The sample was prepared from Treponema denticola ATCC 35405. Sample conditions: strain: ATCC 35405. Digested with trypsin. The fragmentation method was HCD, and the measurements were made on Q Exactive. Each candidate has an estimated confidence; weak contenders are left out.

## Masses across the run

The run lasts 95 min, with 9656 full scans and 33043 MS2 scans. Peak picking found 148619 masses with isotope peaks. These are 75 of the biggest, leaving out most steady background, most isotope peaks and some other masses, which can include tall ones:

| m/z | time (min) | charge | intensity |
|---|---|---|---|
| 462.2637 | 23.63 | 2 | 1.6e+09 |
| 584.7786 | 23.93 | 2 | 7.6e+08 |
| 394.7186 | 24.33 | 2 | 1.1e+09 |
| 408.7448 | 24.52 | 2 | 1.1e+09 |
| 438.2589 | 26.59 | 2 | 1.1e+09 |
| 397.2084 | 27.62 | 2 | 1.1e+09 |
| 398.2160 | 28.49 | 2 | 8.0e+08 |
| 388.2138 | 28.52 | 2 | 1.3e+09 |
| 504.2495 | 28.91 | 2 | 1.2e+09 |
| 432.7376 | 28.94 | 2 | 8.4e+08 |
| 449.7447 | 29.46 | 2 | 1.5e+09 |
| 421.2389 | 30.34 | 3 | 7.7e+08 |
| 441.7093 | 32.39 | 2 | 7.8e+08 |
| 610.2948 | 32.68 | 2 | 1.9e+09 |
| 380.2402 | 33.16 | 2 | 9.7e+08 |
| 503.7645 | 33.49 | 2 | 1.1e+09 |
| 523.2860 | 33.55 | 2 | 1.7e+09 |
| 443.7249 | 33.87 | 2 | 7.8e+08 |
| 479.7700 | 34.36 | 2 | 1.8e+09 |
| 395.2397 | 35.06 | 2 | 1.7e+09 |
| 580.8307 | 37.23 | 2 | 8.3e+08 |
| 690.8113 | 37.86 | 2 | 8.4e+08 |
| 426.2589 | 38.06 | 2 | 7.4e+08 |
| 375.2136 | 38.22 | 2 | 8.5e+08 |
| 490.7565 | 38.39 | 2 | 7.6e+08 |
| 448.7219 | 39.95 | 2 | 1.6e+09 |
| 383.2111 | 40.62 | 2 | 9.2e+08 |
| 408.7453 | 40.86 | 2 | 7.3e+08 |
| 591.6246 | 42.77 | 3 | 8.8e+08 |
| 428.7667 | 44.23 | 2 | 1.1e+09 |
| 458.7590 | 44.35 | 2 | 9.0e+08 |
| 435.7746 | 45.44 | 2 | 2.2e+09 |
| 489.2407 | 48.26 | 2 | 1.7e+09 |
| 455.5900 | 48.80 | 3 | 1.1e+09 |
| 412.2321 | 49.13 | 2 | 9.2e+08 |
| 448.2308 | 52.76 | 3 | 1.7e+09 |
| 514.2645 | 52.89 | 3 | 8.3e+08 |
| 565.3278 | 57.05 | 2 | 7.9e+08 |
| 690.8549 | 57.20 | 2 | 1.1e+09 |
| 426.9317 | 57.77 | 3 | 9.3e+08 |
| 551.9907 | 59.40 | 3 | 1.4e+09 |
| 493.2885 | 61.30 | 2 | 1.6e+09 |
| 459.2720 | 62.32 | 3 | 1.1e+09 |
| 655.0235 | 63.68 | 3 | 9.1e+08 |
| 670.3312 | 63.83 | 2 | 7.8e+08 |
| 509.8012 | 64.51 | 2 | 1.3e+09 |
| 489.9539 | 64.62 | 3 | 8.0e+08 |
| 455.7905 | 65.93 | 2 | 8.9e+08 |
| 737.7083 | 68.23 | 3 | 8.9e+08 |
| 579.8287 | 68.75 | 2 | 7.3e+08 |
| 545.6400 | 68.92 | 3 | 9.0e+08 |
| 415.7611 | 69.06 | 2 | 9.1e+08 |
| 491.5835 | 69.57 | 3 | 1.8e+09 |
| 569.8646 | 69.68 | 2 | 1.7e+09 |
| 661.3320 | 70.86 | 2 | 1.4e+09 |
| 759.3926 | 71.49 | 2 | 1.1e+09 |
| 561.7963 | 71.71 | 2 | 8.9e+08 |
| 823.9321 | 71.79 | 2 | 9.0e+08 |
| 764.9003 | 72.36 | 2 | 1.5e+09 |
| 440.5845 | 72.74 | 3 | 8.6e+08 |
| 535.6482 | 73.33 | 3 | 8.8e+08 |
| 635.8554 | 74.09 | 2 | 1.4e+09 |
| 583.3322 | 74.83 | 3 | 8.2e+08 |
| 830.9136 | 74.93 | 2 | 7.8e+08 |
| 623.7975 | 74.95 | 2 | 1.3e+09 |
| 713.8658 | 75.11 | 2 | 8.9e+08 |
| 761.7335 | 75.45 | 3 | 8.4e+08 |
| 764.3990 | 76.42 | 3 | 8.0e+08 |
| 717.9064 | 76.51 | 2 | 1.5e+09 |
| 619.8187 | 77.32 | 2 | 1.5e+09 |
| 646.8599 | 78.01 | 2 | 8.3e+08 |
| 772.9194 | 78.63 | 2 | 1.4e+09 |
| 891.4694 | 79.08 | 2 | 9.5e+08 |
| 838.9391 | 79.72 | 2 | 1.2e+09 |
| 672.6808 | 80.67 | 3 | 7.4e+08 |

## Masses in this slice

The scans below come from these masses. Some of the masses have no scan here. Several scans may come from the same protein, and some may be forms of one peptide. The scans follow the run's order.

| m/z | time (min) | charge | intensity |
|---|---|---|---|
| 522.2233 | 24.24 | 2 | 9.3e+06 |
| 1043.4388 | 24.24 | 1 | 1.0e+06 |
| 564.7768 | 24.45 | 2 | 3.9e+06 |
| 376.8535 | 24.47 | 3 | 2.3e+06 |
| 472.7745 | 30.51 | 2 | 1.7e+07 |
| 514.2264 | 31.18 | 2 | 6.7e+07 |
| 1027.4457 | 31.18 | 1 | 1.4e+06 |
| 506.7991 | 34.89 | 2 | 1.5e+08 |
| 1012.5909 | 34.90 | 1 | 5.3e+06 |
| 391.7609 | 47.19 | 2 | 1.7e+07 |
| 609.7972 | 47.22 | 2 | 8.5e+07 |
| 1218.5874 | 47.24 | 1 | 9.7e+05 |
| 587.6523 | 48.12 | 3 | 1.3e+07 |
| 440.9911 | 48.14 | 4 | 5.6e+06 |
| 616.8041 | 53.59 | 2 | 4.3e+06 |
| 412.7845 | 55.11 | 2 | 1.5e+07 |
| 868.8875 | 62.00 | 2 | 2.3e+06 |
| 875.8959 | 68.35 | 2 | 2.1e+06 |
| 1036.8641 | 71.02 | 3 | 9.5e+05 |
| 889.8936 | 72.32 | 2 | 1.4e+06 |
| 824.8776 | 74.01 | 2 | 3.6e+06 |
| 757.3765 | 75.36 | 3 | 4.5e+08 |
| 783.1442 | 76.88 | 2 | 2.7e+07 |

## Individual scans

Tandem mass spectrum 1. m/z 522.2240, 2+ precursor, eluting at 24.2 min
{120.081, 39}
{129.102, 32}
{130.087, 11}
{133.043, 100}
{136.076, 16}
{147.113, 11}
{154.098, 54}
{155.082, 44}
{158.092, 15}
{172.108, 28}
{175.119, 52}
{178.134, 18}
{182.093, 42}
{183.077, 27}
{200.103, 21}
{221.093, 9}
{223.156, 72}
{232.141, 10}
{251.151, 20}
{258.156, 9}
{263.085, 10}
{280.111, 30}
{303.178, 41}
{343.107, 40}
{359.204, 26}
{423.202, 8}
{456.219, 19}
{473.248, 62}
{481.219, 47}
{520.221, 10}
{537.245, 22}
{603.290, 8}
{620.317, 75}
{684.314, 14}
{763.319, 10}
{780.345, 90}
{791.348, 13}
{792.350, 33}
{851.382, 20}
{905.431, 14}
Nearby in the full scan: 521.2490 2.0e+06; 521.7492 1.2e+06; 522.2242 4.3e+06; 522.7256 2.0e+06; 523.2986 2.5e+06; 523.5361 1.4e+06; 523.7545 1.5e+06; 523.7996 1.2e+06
Call: QAC[Carbamidomethyl]FNTM[Oxidation]R, near certain, 99%
Source protein: Small ribosomal subunit protein uS3 (rpsC, Q73PM6)
Marked peaks: 120.08: imm F, 133.04: imm C(cam), 158.09: y1-17, 172.11: a2, 175.12: y1, 182.09: b2-18, 183.08: b2-17, 200.10: b2, 258.16: y2-64, 343.11: b3-17, 359.20: y3-64, 423.20: y3, 473.25: y4-64, 520.22: y4-17, 537.25: y4, 620.32: y5-64, 684.31: y5, 780.35: y6-64, 851.38: y7-64

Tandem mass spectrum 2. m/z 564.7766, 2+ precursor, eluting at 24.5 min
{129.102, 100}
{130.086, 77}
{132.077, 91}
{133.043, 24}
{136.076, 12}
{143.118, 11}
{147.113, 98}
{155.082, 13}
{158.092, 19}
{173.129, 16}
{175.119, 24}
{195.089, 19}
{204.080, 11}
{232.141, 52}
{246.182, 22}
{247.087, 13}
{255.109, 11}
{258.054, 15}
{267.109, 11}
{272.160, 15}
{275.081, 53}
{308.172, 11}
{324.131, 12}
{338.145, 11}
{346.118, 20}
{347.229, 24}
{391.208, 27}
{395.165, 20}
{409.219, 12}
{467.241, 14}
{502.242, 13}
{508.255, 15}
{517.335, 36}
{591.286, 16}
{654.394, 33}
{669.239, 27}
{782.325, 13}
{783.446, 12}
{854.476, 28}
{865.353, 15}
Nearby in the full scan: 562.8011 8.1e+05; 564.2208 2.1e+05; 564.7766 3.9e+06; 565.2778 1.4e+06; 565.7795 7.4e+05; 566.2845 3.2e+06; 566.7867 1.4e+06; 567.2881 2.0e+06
Call: NC[Carbamidomethyl]AEHGITVK, near certain, 99%
Source protein: P-type Zn(2+) transporter (TDE_0473, Q73QH0)
Marked peaks: 129.10: y1-18, 130.09: y1-17, 133.04: imm C(cam), 147.11: y1, 195.09: internal-HG, 246.18: y2, 247.09: a2, 258.05: b2-17, 267.11: internal-EH, 272.16: internal-GIT, 275.08: b2, 308.17: internal-HGI, 324.13: internal-EHG, 338.15: internal-AEH, 346.12: b3, 347.23: y3, 395.17: internal-AEHG, 409.22: internal-HGIT, 517.34: y5, 654.39: y6, 669.24: b6, 782.33: b7, 854.48: y8

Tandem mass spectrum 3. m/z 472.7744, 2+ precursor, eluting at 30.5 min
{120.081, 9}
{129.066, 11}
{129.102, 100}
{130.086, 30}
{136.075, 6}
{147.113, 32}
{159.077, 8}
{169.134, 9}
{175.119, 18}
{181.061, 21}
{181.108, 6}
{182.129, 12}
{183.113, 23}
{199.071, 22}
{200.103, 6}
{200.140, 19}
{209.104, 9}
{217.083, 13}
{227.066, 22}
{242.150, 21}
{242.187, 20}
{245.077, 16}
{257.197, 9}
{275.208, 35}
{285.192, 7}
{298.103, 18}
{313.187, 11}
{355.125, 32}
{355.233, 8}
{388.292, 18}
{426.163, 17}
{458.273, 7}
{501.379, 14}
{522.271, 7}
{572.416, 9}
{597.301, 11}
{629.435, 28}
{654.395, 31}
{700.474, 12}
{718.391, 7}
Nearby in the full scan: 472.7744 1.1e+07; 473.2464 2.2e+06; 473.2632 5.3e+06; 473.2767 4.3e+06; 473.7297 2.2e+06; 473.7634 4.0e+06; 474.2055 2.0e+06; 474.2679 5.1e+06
Call: EDAGALLKK, near certain, 99%
Source protein: Small ribosomal subunit protein uS3 (rpsC, Q73PM6)
Marked peaks: 129.07: internal-AG, 129.10: y1-18, 130.09: y1-17, 147.11: y1, 200.10: internal-AGA, 217.08: a2, 227.07: b2-18, 242.15: internal-GAL, 242.19: internal-LK, 245.08: b2, 257.20: y2-18, 275.21: y2, 298.10: b3-18, 313.19: internal-AGAL, 355.13: b4-18, 355.23: internal-GALL, 388.29: y3, 426.16: b5-18, 501.38: y4, 572.42: y5, 629.44: y6, 700.47: y7

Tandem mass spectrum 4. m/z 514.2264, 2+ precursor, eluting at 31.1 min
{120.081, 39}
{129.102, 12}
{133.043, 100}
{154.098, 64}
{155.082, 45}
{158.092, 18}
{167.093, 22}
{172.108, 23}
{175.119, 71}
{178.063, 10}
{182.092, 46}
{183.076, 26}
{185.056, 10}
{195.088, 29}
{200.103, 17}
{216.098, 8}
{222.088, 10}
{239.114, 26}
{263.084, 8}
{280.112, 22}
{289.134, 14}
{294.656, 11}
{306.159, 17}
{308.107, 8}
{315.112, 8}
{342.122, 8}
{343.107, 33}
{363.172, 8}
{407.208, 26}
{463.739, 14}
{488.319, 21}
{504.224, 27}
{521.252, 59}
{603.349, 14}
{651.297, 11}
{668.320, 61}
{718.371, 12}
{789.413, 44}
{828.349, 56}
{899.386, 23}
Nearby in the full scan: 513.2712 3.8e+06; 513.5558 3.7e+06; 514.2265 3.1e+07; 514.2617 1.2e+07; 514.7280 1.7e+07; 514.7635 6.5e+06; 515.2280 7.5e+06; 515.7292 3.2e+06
Against scan 1, this peptide measures about 16.00 Da lighter. The peaks in common include scan 1's b2 and y1. Shifted by that mass: that scan's y3 to 407.21, y4 to 521.25, y5 to 668.32.
Call: QAC[Carbamidomethyl]FNTMR, near certain, 99%
Source protein: Small ribosomal subunit protein uS3 (rpsC, Q73PM6)
Marked peaks: 120.08: imm F, 133.04: imm C(cam), 158.09: y1-17, 172.11: a2, 175.12: y1, 182.09: b2-18, 183.08: b2-17, 200.10: b2, 216.10: internal-NT, 280.11: internal-C[Carbamidomethyl]F-28, 289.13: y2-17, 306.16: y2, 308.11: internal-C[Carbamidomethyl]F, 342.12: b3-18, 343.11: b3-17, 407.21: y3, 504.22: y4-17, 521.25: y4, 651.30: y5-17, 668.32: y5, 828.35: y6, 899.39: y7

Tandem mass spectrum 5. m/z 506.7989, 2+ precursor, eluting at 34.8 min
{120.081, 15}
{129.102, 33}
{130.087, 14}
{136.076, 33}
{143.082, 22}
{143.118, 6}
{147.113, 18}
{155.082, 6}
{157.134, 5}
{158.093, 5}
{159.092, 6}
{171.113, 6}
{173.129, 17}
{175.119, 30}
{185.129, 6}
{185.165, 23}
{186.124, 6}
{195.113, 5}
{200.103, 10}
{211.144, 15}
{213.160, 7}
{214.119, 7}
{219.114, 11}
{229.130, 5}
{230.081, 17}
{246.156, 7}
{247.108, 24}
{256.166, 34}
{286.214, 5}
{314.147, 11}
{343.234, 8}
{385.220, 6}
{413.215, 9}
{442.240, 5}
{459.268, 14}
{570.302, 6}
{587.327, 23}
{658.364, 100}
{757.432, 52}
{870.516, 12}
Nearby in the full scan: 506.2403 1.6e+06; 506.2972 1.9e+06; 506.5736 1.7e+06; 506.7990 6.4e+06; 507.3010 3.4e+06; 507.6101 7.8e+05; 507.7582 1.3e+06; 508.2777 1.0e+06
Call: AALVAQNVAR, near certain, 99%
Source protein: Small ribosomal subunit protein uS3 (rpsC, Q73PM6)
Marked peaks: 143.08: b2, 143.12: internal-VA-28, 157.13: internal-AL-28, 158.09: y1-17, 171.11: internal-VA, 175.12: y1, 185.13: internal-AL, 185.17: internal-LV-28, 186.12: internal-NV-28, 200.10: internal-AQ, 213.16: internal-LV, 214.12: internal-NV, 229.13: y2-17, 246.16: y2, 256.17: b3, 314.15: internal-AQN, 413.22: internal-VAQN, 442.24: y4-17, 459.27: y4, 570.30: y5-17, 587.33: y5, 658.36: y6, 757.43: y7, 870.52: y8

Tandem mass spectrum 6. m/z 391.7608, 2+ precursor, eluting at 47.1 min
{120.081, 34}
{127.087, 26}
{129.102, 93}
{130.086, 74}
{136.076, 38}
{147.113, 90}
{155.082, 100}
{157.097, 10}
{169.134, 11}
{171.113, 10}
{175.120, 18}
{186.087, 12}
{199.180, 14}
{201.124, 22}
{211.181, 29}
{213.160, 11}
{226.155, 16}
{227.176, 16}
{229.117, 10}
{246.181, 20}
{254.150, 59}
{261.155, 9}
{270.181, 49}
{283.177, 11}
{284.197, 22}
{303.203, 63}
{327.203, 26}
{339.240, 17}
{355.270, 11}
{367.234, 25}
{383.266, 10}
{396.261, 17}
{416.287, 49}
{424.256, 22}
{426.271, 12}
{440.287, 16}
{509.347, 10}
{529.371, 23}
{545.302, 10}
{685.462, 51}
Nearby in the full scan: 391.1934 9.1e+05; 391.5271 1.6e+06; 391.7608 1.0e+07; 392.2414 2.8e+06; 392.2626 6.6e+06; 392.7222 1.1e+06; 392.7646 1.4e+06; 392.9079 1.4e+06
Call: PGVIIGVK, near certain, 99%
Source protein: Small ribosomal subunit protein uS3 (rpsC, Q73PM6)
Marked peaks: 127.09: a2, 129.10: y1-18, 130.09: y1-17, 147.11: y1, 155.08: b2, 157.10: internal-GV, 171.11: internal-IG, 199.18: internal-II-28, 213.16: internal-VI, 226.16: a3, 227.18: internal-II, 246.18: y2, 254.15: b3, 270.18: internal-GVI, 284.20: internal-IIG, 303.20: y3, 339.24: a4, 367.23: b4, 383.27: internal-GVII, 416.29: y4, 529.37: y5, 685.46: y7

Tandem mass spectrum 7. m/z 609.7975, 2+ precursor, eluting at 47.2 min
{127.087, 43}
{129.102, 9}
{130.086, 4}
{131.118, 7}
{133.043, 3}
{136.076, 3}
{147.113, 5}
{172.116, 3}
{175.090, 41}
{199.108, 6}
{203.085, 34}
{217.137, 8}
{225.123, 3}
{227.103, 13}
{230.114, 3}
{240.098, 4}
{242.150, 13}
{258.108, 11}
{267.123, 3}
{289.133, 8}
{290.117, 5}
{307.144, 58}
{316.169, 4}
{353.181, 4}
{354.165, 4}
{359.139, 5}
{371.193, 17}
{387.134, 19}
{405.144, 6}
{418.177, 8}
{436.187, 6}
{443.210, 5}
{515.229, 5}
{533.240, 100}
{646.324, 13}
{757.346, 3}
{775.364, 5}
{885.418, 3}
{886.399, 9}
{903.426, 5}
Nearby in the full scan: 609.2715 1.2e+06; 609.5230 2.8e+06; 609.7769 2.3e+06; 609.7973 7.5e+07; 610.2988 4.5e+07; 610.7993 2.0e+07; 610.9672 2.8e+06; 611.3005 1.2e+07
Call: AMIQEIPEC[Carbamidomethyl]K, near certain, 99%
Source protein: Small ribosomal subunit protein uS3 (rpsC, Q73PM6)
Marked peaks: 129.10: y1-18, 130.09: y1-17, 133.04: imm C(cam), 147.11: y1, 175.09: a2, 199.11: internal-PE-28, 203.09: b2, 227.10: internal-PE, 230.11: internal-QE-28, 240.10: internal-QE-18, 242.15: internal-IQ, 258.11: internal-QE, 289.13: y2-18, 290.12: y2-17, 307.14: y2, 316.17: b3, 353.18: internal-IQE-18, 371.19: internal-IQE, 387.13: internal-PEC[Carbamidomethyl], 418.18: y3-18, 436.19: y3, 443.21: y7-18(2+), 515.23: y4-18, 533.24: y4, 646.32: y5, 775.36: y6, 885.42: y7-18, 886.40: y7-17, 903.43: y7

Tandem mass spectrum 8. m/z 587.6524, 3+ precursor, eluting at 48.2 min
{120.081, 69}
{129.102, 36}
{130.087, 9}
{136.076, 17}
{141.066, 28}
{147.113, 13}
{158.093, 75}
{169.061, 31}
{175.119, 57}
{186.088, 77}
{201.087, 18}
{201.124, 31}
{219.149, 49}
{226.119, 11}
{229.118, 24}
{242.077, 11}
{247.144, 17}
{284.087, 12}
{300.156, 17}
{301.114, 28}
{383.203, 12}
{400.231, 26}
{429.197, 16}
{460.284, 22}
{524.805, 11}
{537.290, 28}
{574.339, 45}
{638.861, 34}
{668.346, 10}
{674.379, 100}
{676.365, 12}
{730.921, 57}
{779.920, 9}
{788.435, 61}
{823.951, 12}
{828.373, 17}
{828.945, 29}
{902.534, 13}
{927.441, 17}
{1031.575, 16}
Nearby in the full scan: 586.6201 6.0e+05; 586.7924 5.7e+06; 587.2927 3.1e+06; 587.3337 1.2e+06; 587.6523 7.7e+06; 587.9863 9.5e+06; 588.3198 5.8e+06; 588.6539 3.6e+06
Call: NADIAEVEIIRHPQR, near certain, 99%
Source protein: Small ribosomal subunit protein uS3 (rpsC, Q73PM6)
Marked peaks: 158.09: a2, 169.06: b2-17, 175.12: y1, 186.09: b2, 201.09: internal-AE, 201.12: internal-DI-28, 226.12: internal-PQ, 229.12: internal-DI, 284.09: b3-17, 300.16: internal-ADI, 301.11: b3, 383.20: y3-17, 400.23: y3, 429.20: internal-DIAE, 460.28: y7(2+), 524.81: y8(2+), 537.29: y4, 574.34: y9(2+), 638.86: y10(2+), 674.38: y11(2+), 676.37: y5-17, 730.92: y12(2+), 779.92: y13-17(2+), 788.44: y13(2+), 823.95: y14(2+), 902.53: y7-17, 1031.58: y8-17

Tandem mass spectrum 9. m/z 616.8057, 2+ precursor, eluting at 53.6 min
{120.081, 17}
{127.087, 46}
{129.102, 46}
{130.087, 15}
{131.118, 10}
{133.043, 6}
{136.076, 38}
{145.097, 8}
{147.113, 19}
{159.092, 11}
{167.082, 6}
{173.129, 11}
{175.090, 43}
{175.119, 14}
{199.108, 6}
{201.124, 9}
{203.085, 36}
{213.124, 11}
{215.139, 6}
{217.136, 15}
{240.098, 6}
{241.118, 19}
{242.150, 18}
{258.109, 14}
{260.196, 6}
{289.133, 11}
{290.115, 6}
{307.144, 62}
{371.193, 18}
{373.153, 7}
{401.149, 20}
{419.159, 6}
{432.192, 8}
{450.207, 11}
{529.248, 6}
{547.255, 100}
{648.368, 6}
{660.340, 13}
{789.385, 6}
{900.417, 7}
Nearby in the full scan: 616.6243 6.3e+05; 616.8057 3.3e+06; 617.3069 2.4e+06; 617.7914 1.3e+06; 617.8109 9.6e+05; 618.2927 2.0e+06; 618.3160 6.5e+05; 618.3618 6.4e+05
Against scan 7, the neutral mass is about 14.02 Da heavier. Recurring here: that scan's b2, y1 and y2. Shifted by that mass: scan 7's y3 to 450.21, y4 to 547.26, y5 to 660.34, y6 to 789.39.
Call: AMIQEIPE[Methyl]C[Carbamidomethyl]K, very likely, 90%
Source protein: Small ribosomal subunit protein uS3 (rpsC, Q73PM6)
Marked peaks: 129.10: y1-18, 130.09: y1-17, 133.04: imm C(cam), 147.11: y1, 175.09: a2, 203.09: b2, 213.12: internal-PE[Methyl]-28, 240.10: internal-QE-18, 241.12: internal-PE[Methyl], 242.15: internal-IQ, 258.11: internal-QE, 289.13: y2-18, 290.12: y2-17, 307.14: y2, 371.19: internal-IQE, 401.15: internal-PE[Methyl]C[Carbamidomethyl], 432.19: y3-18, 450.21: y3, 529.25: y4-18, 547.26: y4, 660.34: y5, 789.39: y6, 900.42: y7-17

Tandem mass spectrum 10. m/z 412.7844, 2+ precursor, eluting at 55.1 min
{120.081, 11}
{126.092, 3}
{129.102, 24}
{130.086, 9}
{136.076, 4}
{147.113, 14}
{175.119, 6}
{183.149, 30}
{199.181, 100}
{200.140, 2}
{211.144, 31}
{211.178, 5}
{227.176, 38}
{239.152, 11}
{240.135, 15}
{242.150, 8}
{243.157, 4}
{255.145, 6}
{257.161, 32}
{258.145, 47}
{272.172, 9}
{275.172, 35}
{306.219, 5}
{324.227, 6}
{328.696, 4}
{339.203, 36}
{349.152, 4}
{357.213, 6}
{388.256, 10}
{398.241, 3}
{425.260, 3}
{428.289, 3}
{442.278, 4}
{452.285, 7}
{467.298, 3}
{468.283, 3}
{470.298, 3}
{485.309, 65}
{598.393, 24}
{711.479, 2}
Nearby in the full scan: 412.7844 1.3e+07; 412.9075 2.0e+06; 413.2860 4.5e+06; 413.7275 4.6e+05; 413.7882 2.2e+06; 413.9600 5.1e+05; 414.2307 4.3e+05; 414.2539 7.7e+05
Call: IIIPIQK, near certain, 99%
Source protein: ABC transporter, permease protein (TDE_0183, Q73RA8)
Marked peaks: 129.10: y1-18, 130.09: y1-17, 147.11: y1, 183.15: internal-IP-28, 199.18: a2, 211.14: internal-IP, 227.18: b2, 242.15: internal-IQ, 243.16: y4(2+), 257.16: y2-18, 258.15: y2-17, 275.17: y2, 324.23: internal-IIP, 339.20: internal-PIQ, 388.26: y3, 452.29: internal-IPIQ, 467.30: y4-18, 468.28: y4-17, 485.31: y4, 598.39: y5, 711.48: y6

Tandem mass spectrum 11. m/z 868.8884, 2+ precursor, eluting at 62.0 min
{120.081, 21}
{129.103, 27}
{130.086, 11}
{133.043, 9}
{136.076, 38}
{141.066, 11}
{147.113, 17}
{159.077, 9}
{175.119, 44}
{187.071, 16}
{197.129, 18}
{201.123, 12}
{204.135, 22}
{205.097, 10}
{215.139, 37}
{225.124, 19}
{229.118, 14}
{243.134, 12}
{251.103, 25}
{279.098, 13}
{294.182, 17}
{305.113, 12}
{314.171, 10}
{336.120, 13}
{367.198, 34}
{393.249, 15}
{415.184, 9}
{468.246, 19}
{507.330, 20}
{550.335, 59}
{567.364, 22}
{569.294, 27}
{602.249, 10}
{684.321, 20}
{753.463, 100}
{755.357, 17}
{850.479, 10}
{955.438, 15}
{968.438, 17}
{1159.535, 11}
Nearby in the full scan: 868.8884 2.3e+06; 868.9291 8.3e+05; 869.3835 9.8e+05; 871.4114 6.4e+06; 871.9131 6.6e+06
Call: ADIDYGFAEADTTYGK, near certain, 99%
Source protein: Small ribosomal subunit protein uS3 (rpsC, Q73PM6)
Marked peaks: 120.08: imm F, 129.10: y1-18, 130.09: y1-17, 136.08: imm Y, 147.11: y1, 159.08: a2, 187.07: b2, 204.14: y2, 336.12: internal-DYG, 367.20: y3, 415.18: b4, 468.25: y4, 569.29: y5, 684.32: y6, 755.36: y7, 955.44: y9, 1159.54: y11

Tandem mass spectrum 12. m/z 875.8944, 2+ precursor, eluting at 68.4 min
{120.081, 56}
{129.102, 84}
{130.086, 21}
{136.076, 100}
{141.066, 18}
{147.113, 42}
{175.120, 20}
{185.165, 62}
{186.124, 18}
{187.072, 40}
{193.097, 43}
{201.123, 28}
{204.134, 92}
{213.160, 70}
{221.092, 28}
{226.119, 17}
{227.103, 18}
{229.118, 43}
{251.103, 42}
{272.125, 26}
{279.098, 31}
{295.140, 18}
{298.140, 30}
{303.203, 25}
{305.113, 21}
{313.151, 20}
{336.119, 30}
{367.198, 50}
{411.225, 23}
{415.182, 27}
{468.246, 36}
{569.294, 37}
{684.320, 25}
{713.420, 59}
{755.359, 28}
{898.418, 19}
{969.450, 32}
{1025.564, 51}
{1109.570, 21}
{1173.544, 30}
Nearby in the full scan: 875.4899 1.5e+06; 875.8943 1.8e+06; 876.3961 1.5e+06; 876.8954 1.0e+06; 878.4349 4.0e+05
Relative to scan 11, this peptide measures about 14.01 Da heavier. Recurring here: scan 11's b4, y1, y2, y3, y4, y5, y6 and y7. Moved by the same mass: that scan's y9 to 969.45, y11 to 1173.54.
Call: ADIDYGFAE[Methyl]ADTTYGK, very likely, 90%
Source protein: Small ribosomal subunit protein uS3 (rpsC, Q73PM6)
Marked peaks: 120.08: imm F, 129.10: y1-18, 130.09: y1-17, 136.08: imm Y, 147.11: y1, 186.12: y2-18, 187.07: b2, 193.10: internal-YG-28, 201.12: internal-DI-28, 204.13: y2, 221.09: internal-YG, 229.12: internal-DI, 251.10: internal-DY-28, 279.10: internal-DY, 336.12: internal-DYG, 367.20: y3, 415.18: b4, 468.25: y4, 569.29: y5, 684.32: y6, 755.36: y7, 898.42: y8, 969.45: y9, 1173.54: y11

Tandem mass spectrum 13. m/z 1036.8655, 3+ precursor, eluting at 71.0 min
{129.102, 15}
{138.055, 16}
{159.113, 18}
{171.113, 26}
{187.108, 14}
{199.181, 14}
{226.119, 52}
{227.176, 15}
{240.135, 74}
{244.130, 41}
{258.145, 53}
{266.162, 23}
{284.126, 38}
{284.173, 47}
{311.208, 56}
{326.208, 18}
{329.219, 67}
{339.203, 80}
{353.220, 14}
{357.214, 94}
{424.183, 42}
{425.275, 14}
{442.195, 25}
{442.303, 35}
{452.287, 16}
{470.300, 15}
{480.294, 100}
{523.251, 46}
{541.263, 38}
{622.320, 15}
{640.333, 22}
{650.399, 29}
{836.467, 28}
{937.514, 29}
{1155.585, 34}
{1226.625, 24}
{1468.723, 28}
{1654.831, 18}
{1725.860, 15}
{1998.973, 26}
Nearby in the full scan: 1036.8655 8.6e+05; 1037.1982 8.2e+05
Call: IGSVIPADGTVVSGEASVNQASMTGEGLPVHK with an M+1 precursor, very likely, 90%
Source protein: P-type Zn(2+) transporter (TDE_0473, Q73QH0)
Marked peaks: 129.10: y1-18, 159.11: internal-SV-28, 171.11: b2, 187.11: internal-SV, 226.12: internal-GSV-18, 240.14: b3-18, 244.13: internal-GSV, 258.15: b3, 266.16: y2-18, 284.13: internal-PAD, 284.17: y2, 329.22: a4, 339.20: b4-18, 357.21: b4, 442.20: internal-PADGT, 442.30: a5, 452.29: b5-18, 470.30: b5, 480.29: y4, 541.26: internal-PADGTV, 650.40: y6, 836.47: y8, 937.51: y9, 1155.59: y11, 1226.63: y12, 1468.72: y14, 1654.83: y16, 1725.86: y17, 1998.97: y20

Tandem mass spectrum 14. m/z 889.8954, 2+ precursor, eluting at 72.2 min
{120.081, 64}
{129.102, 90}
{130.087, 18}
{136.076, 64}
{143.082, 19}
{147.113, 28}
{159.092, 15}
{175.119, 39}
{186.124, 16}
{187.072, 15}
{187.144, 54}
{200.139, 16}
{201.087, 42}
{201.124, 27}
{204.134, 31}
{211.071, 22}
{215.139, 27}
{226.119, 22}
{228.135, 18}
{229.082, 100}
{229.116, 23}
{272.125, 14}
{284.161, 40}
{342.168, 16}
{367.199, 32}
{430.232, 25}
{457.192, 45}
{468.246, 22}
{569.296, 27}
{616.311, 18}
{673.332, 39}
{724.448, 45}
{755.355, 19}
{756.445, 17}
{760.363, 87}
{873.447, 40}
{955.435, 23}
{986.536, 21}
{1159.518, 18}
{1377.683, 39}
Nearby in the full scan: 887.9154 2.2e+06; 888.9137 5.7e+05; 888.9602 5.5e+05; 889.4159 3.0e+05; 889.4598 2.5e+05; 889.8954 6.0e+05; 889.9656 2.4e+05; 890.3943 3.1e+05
Relative to scan 11, this peptide measures about 42.01 Da heavier. Recurring here: scan 11's y1, y2, y3, y4, y5, y7, y9 and y11. Shifted by that mass: that scan's b2 to 229.08, b4 to 457.19.
Call: [Acetyl]-ADIDYGFAEADTTYGK, very likely, 85%
Source protein: Small ribosomal subunit protein uS3 (rpsC, Q73PM6)
Marked peaks: 120.08: imm F, 129.10: y1-18, 130.09: y1-17, 136.08: imm Y, 147.11: y1, 186.12: y2-18, 187.07: internal-AD, 201.09: a2, 204.13: y2, 211.07: b2-18, 229.08: b2, 272.13: internal-AEA, 342.17: b3, 367.20: y3, 457.19: b4, 468.25: y4, 569.30: y5, 755.36: y7, 955.44: y9, 1159.52: y11

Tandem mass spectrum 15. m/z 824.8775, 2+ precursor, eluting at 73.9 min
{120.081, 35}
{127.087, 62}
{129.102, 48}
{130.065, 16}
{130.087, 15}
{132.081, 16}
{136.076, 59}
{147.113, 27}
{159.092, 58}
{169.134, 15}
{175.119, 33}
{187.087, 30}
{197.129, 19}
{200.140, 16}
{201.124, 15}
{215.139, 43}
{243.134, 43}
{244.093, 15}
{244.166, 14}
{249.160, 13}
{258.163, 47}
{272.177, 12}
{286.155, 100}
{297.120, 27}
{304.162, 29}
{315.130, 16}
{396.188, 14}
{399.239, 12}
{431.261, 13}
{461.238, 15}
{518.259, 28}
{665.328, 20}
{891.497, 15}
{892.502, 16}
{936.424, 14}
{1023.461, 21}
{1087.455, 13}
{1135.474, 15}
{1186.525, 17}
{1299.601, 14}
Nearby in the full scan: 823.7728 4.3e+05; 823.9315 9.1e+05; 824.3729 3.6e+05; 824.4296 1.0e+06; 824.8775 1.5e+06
Call: VWLYSGM[Oxidation]MFGGEQK, toss-up, 50% / VWLYSGMM[Oxidation]FGGEQK, toss-up, 50%
Source protein: Small ribosomal subunit protein uS3 (rpsC, Q73PM6)
Marked peaks (best match): 120.08: imm F, 129.10: y1-18, 130.09: y1-17, 136.08: imm Y, 147.11: y1, 159.09: imm W, 244.09: internal-GGE, 258.16: a2, 286.16: b2, 297.12: internal-GEQ-18, 315.13: internal-GEQ, 399.24: b3, 461.24: y4, 518.26: y5, 665.33: y6, 936.42: y9-64, 1023.46: y10-64, 1087.46: y10, 1186.53: y11-64, 1299.60: y12-64

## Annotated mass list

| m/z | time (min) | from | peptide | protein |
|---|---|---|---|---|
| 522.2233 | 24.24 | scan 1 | QAC[Carbamidomethyl]FNTM[Oxidation]R | rpsC |
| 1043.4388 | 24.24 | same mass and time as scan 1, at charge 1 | QAC[Carbamidomethyl]FNTM[Oxidation]R | rpsC |
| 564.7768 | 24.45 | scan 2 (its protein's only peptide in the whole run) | NC[Carbamidomethyl]AEHGITVK | P-type Zn(2+) transporter (Q73QH0) (rests on one peptide) |
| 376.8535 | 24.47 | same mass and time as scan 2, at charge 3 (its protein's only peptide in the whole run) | NC[Carbamidomethyl]AEHGITVK | P-type Zn(2+) transporter (Q73QH0) (rests on one peptide) |
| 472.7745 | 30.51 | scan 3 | EDAGALLKK | rpsC |
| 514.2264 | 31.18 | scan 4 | QAC[Carbamidomethyl]FNTMR | rpsC |
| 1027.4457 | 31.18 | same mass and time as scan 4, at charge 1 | QAC[Carbamidomethyl]FNTMR | rpsC |
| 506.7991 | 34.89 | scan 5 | AALVAQNVAR | rpsC |
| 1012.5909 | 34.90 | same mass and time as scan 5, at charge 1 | AALVAQNVAR | rpsC |
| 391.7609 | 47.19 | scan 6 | PGVIIGVK | rpsC |
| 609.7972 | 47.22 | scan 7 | AMIQEIPEC[Carbamidomethyl]K | rpsC |
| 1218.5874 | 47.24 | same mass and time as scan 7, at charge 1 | AMIQEIPEC[Carbamidomethyl]K | rpsC |
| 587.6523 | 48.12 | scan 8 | NADIAEVEIIRHPQR | rpsC |
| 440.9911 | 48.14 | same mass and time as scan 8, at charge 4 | NADIAEVEIIRHPQR | rpsC |
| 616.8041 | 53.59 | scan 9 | AMIQEIPE[Methyl]C[Carbamidomethyl]K | rpsC |
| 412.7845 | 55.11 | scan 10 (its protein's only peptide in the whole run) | IIIPIQK | ABC transporter, permease protein (Q73RA8) (rests on one peptide) |
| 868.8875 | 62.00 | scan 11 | ADIDYGFAEADTTYGK | rpsC |
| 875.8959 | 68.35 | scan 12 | ADIDYGFAE[Methyl]ADTTYGK | rpsC |
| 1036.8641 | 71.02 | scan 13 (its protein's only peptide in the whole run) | IGSVIPADGTVVSGEASVNQASMTGEGLPVHK with an M+1 precursor | P-type Zn(2+) transporter (Q73QH0) (rests on one peptide) |
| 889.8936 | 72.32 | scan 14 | [Acetyl]-ADIDYGFAEADTTYGK | rpsC |
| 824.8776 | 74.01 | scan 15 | VWLYSGM[Oxidation]MFGGEQK (site uncertain) | rpsC |
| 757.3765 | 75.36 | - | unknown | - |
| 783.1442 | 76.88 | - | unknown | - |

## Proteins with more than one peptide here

- Scans 1, 3, 4, 5, 6, 7, 8, 9, 11, 12, 14 and 15: 8 peptides of Small ribosomal subunit protein uS3 (rpsC, Q73PM6). These scans cover residues 41-65, 75-82, 115-124, 138-145, 182-197 and 202-224 of its 239 residues.
- Scans 2 and 13: 2 peptides of P-type Zn(2+) transporter (TDE_0473, Q73QH0). These scans cover residues 225-256 and 361-370 of its 699 residues.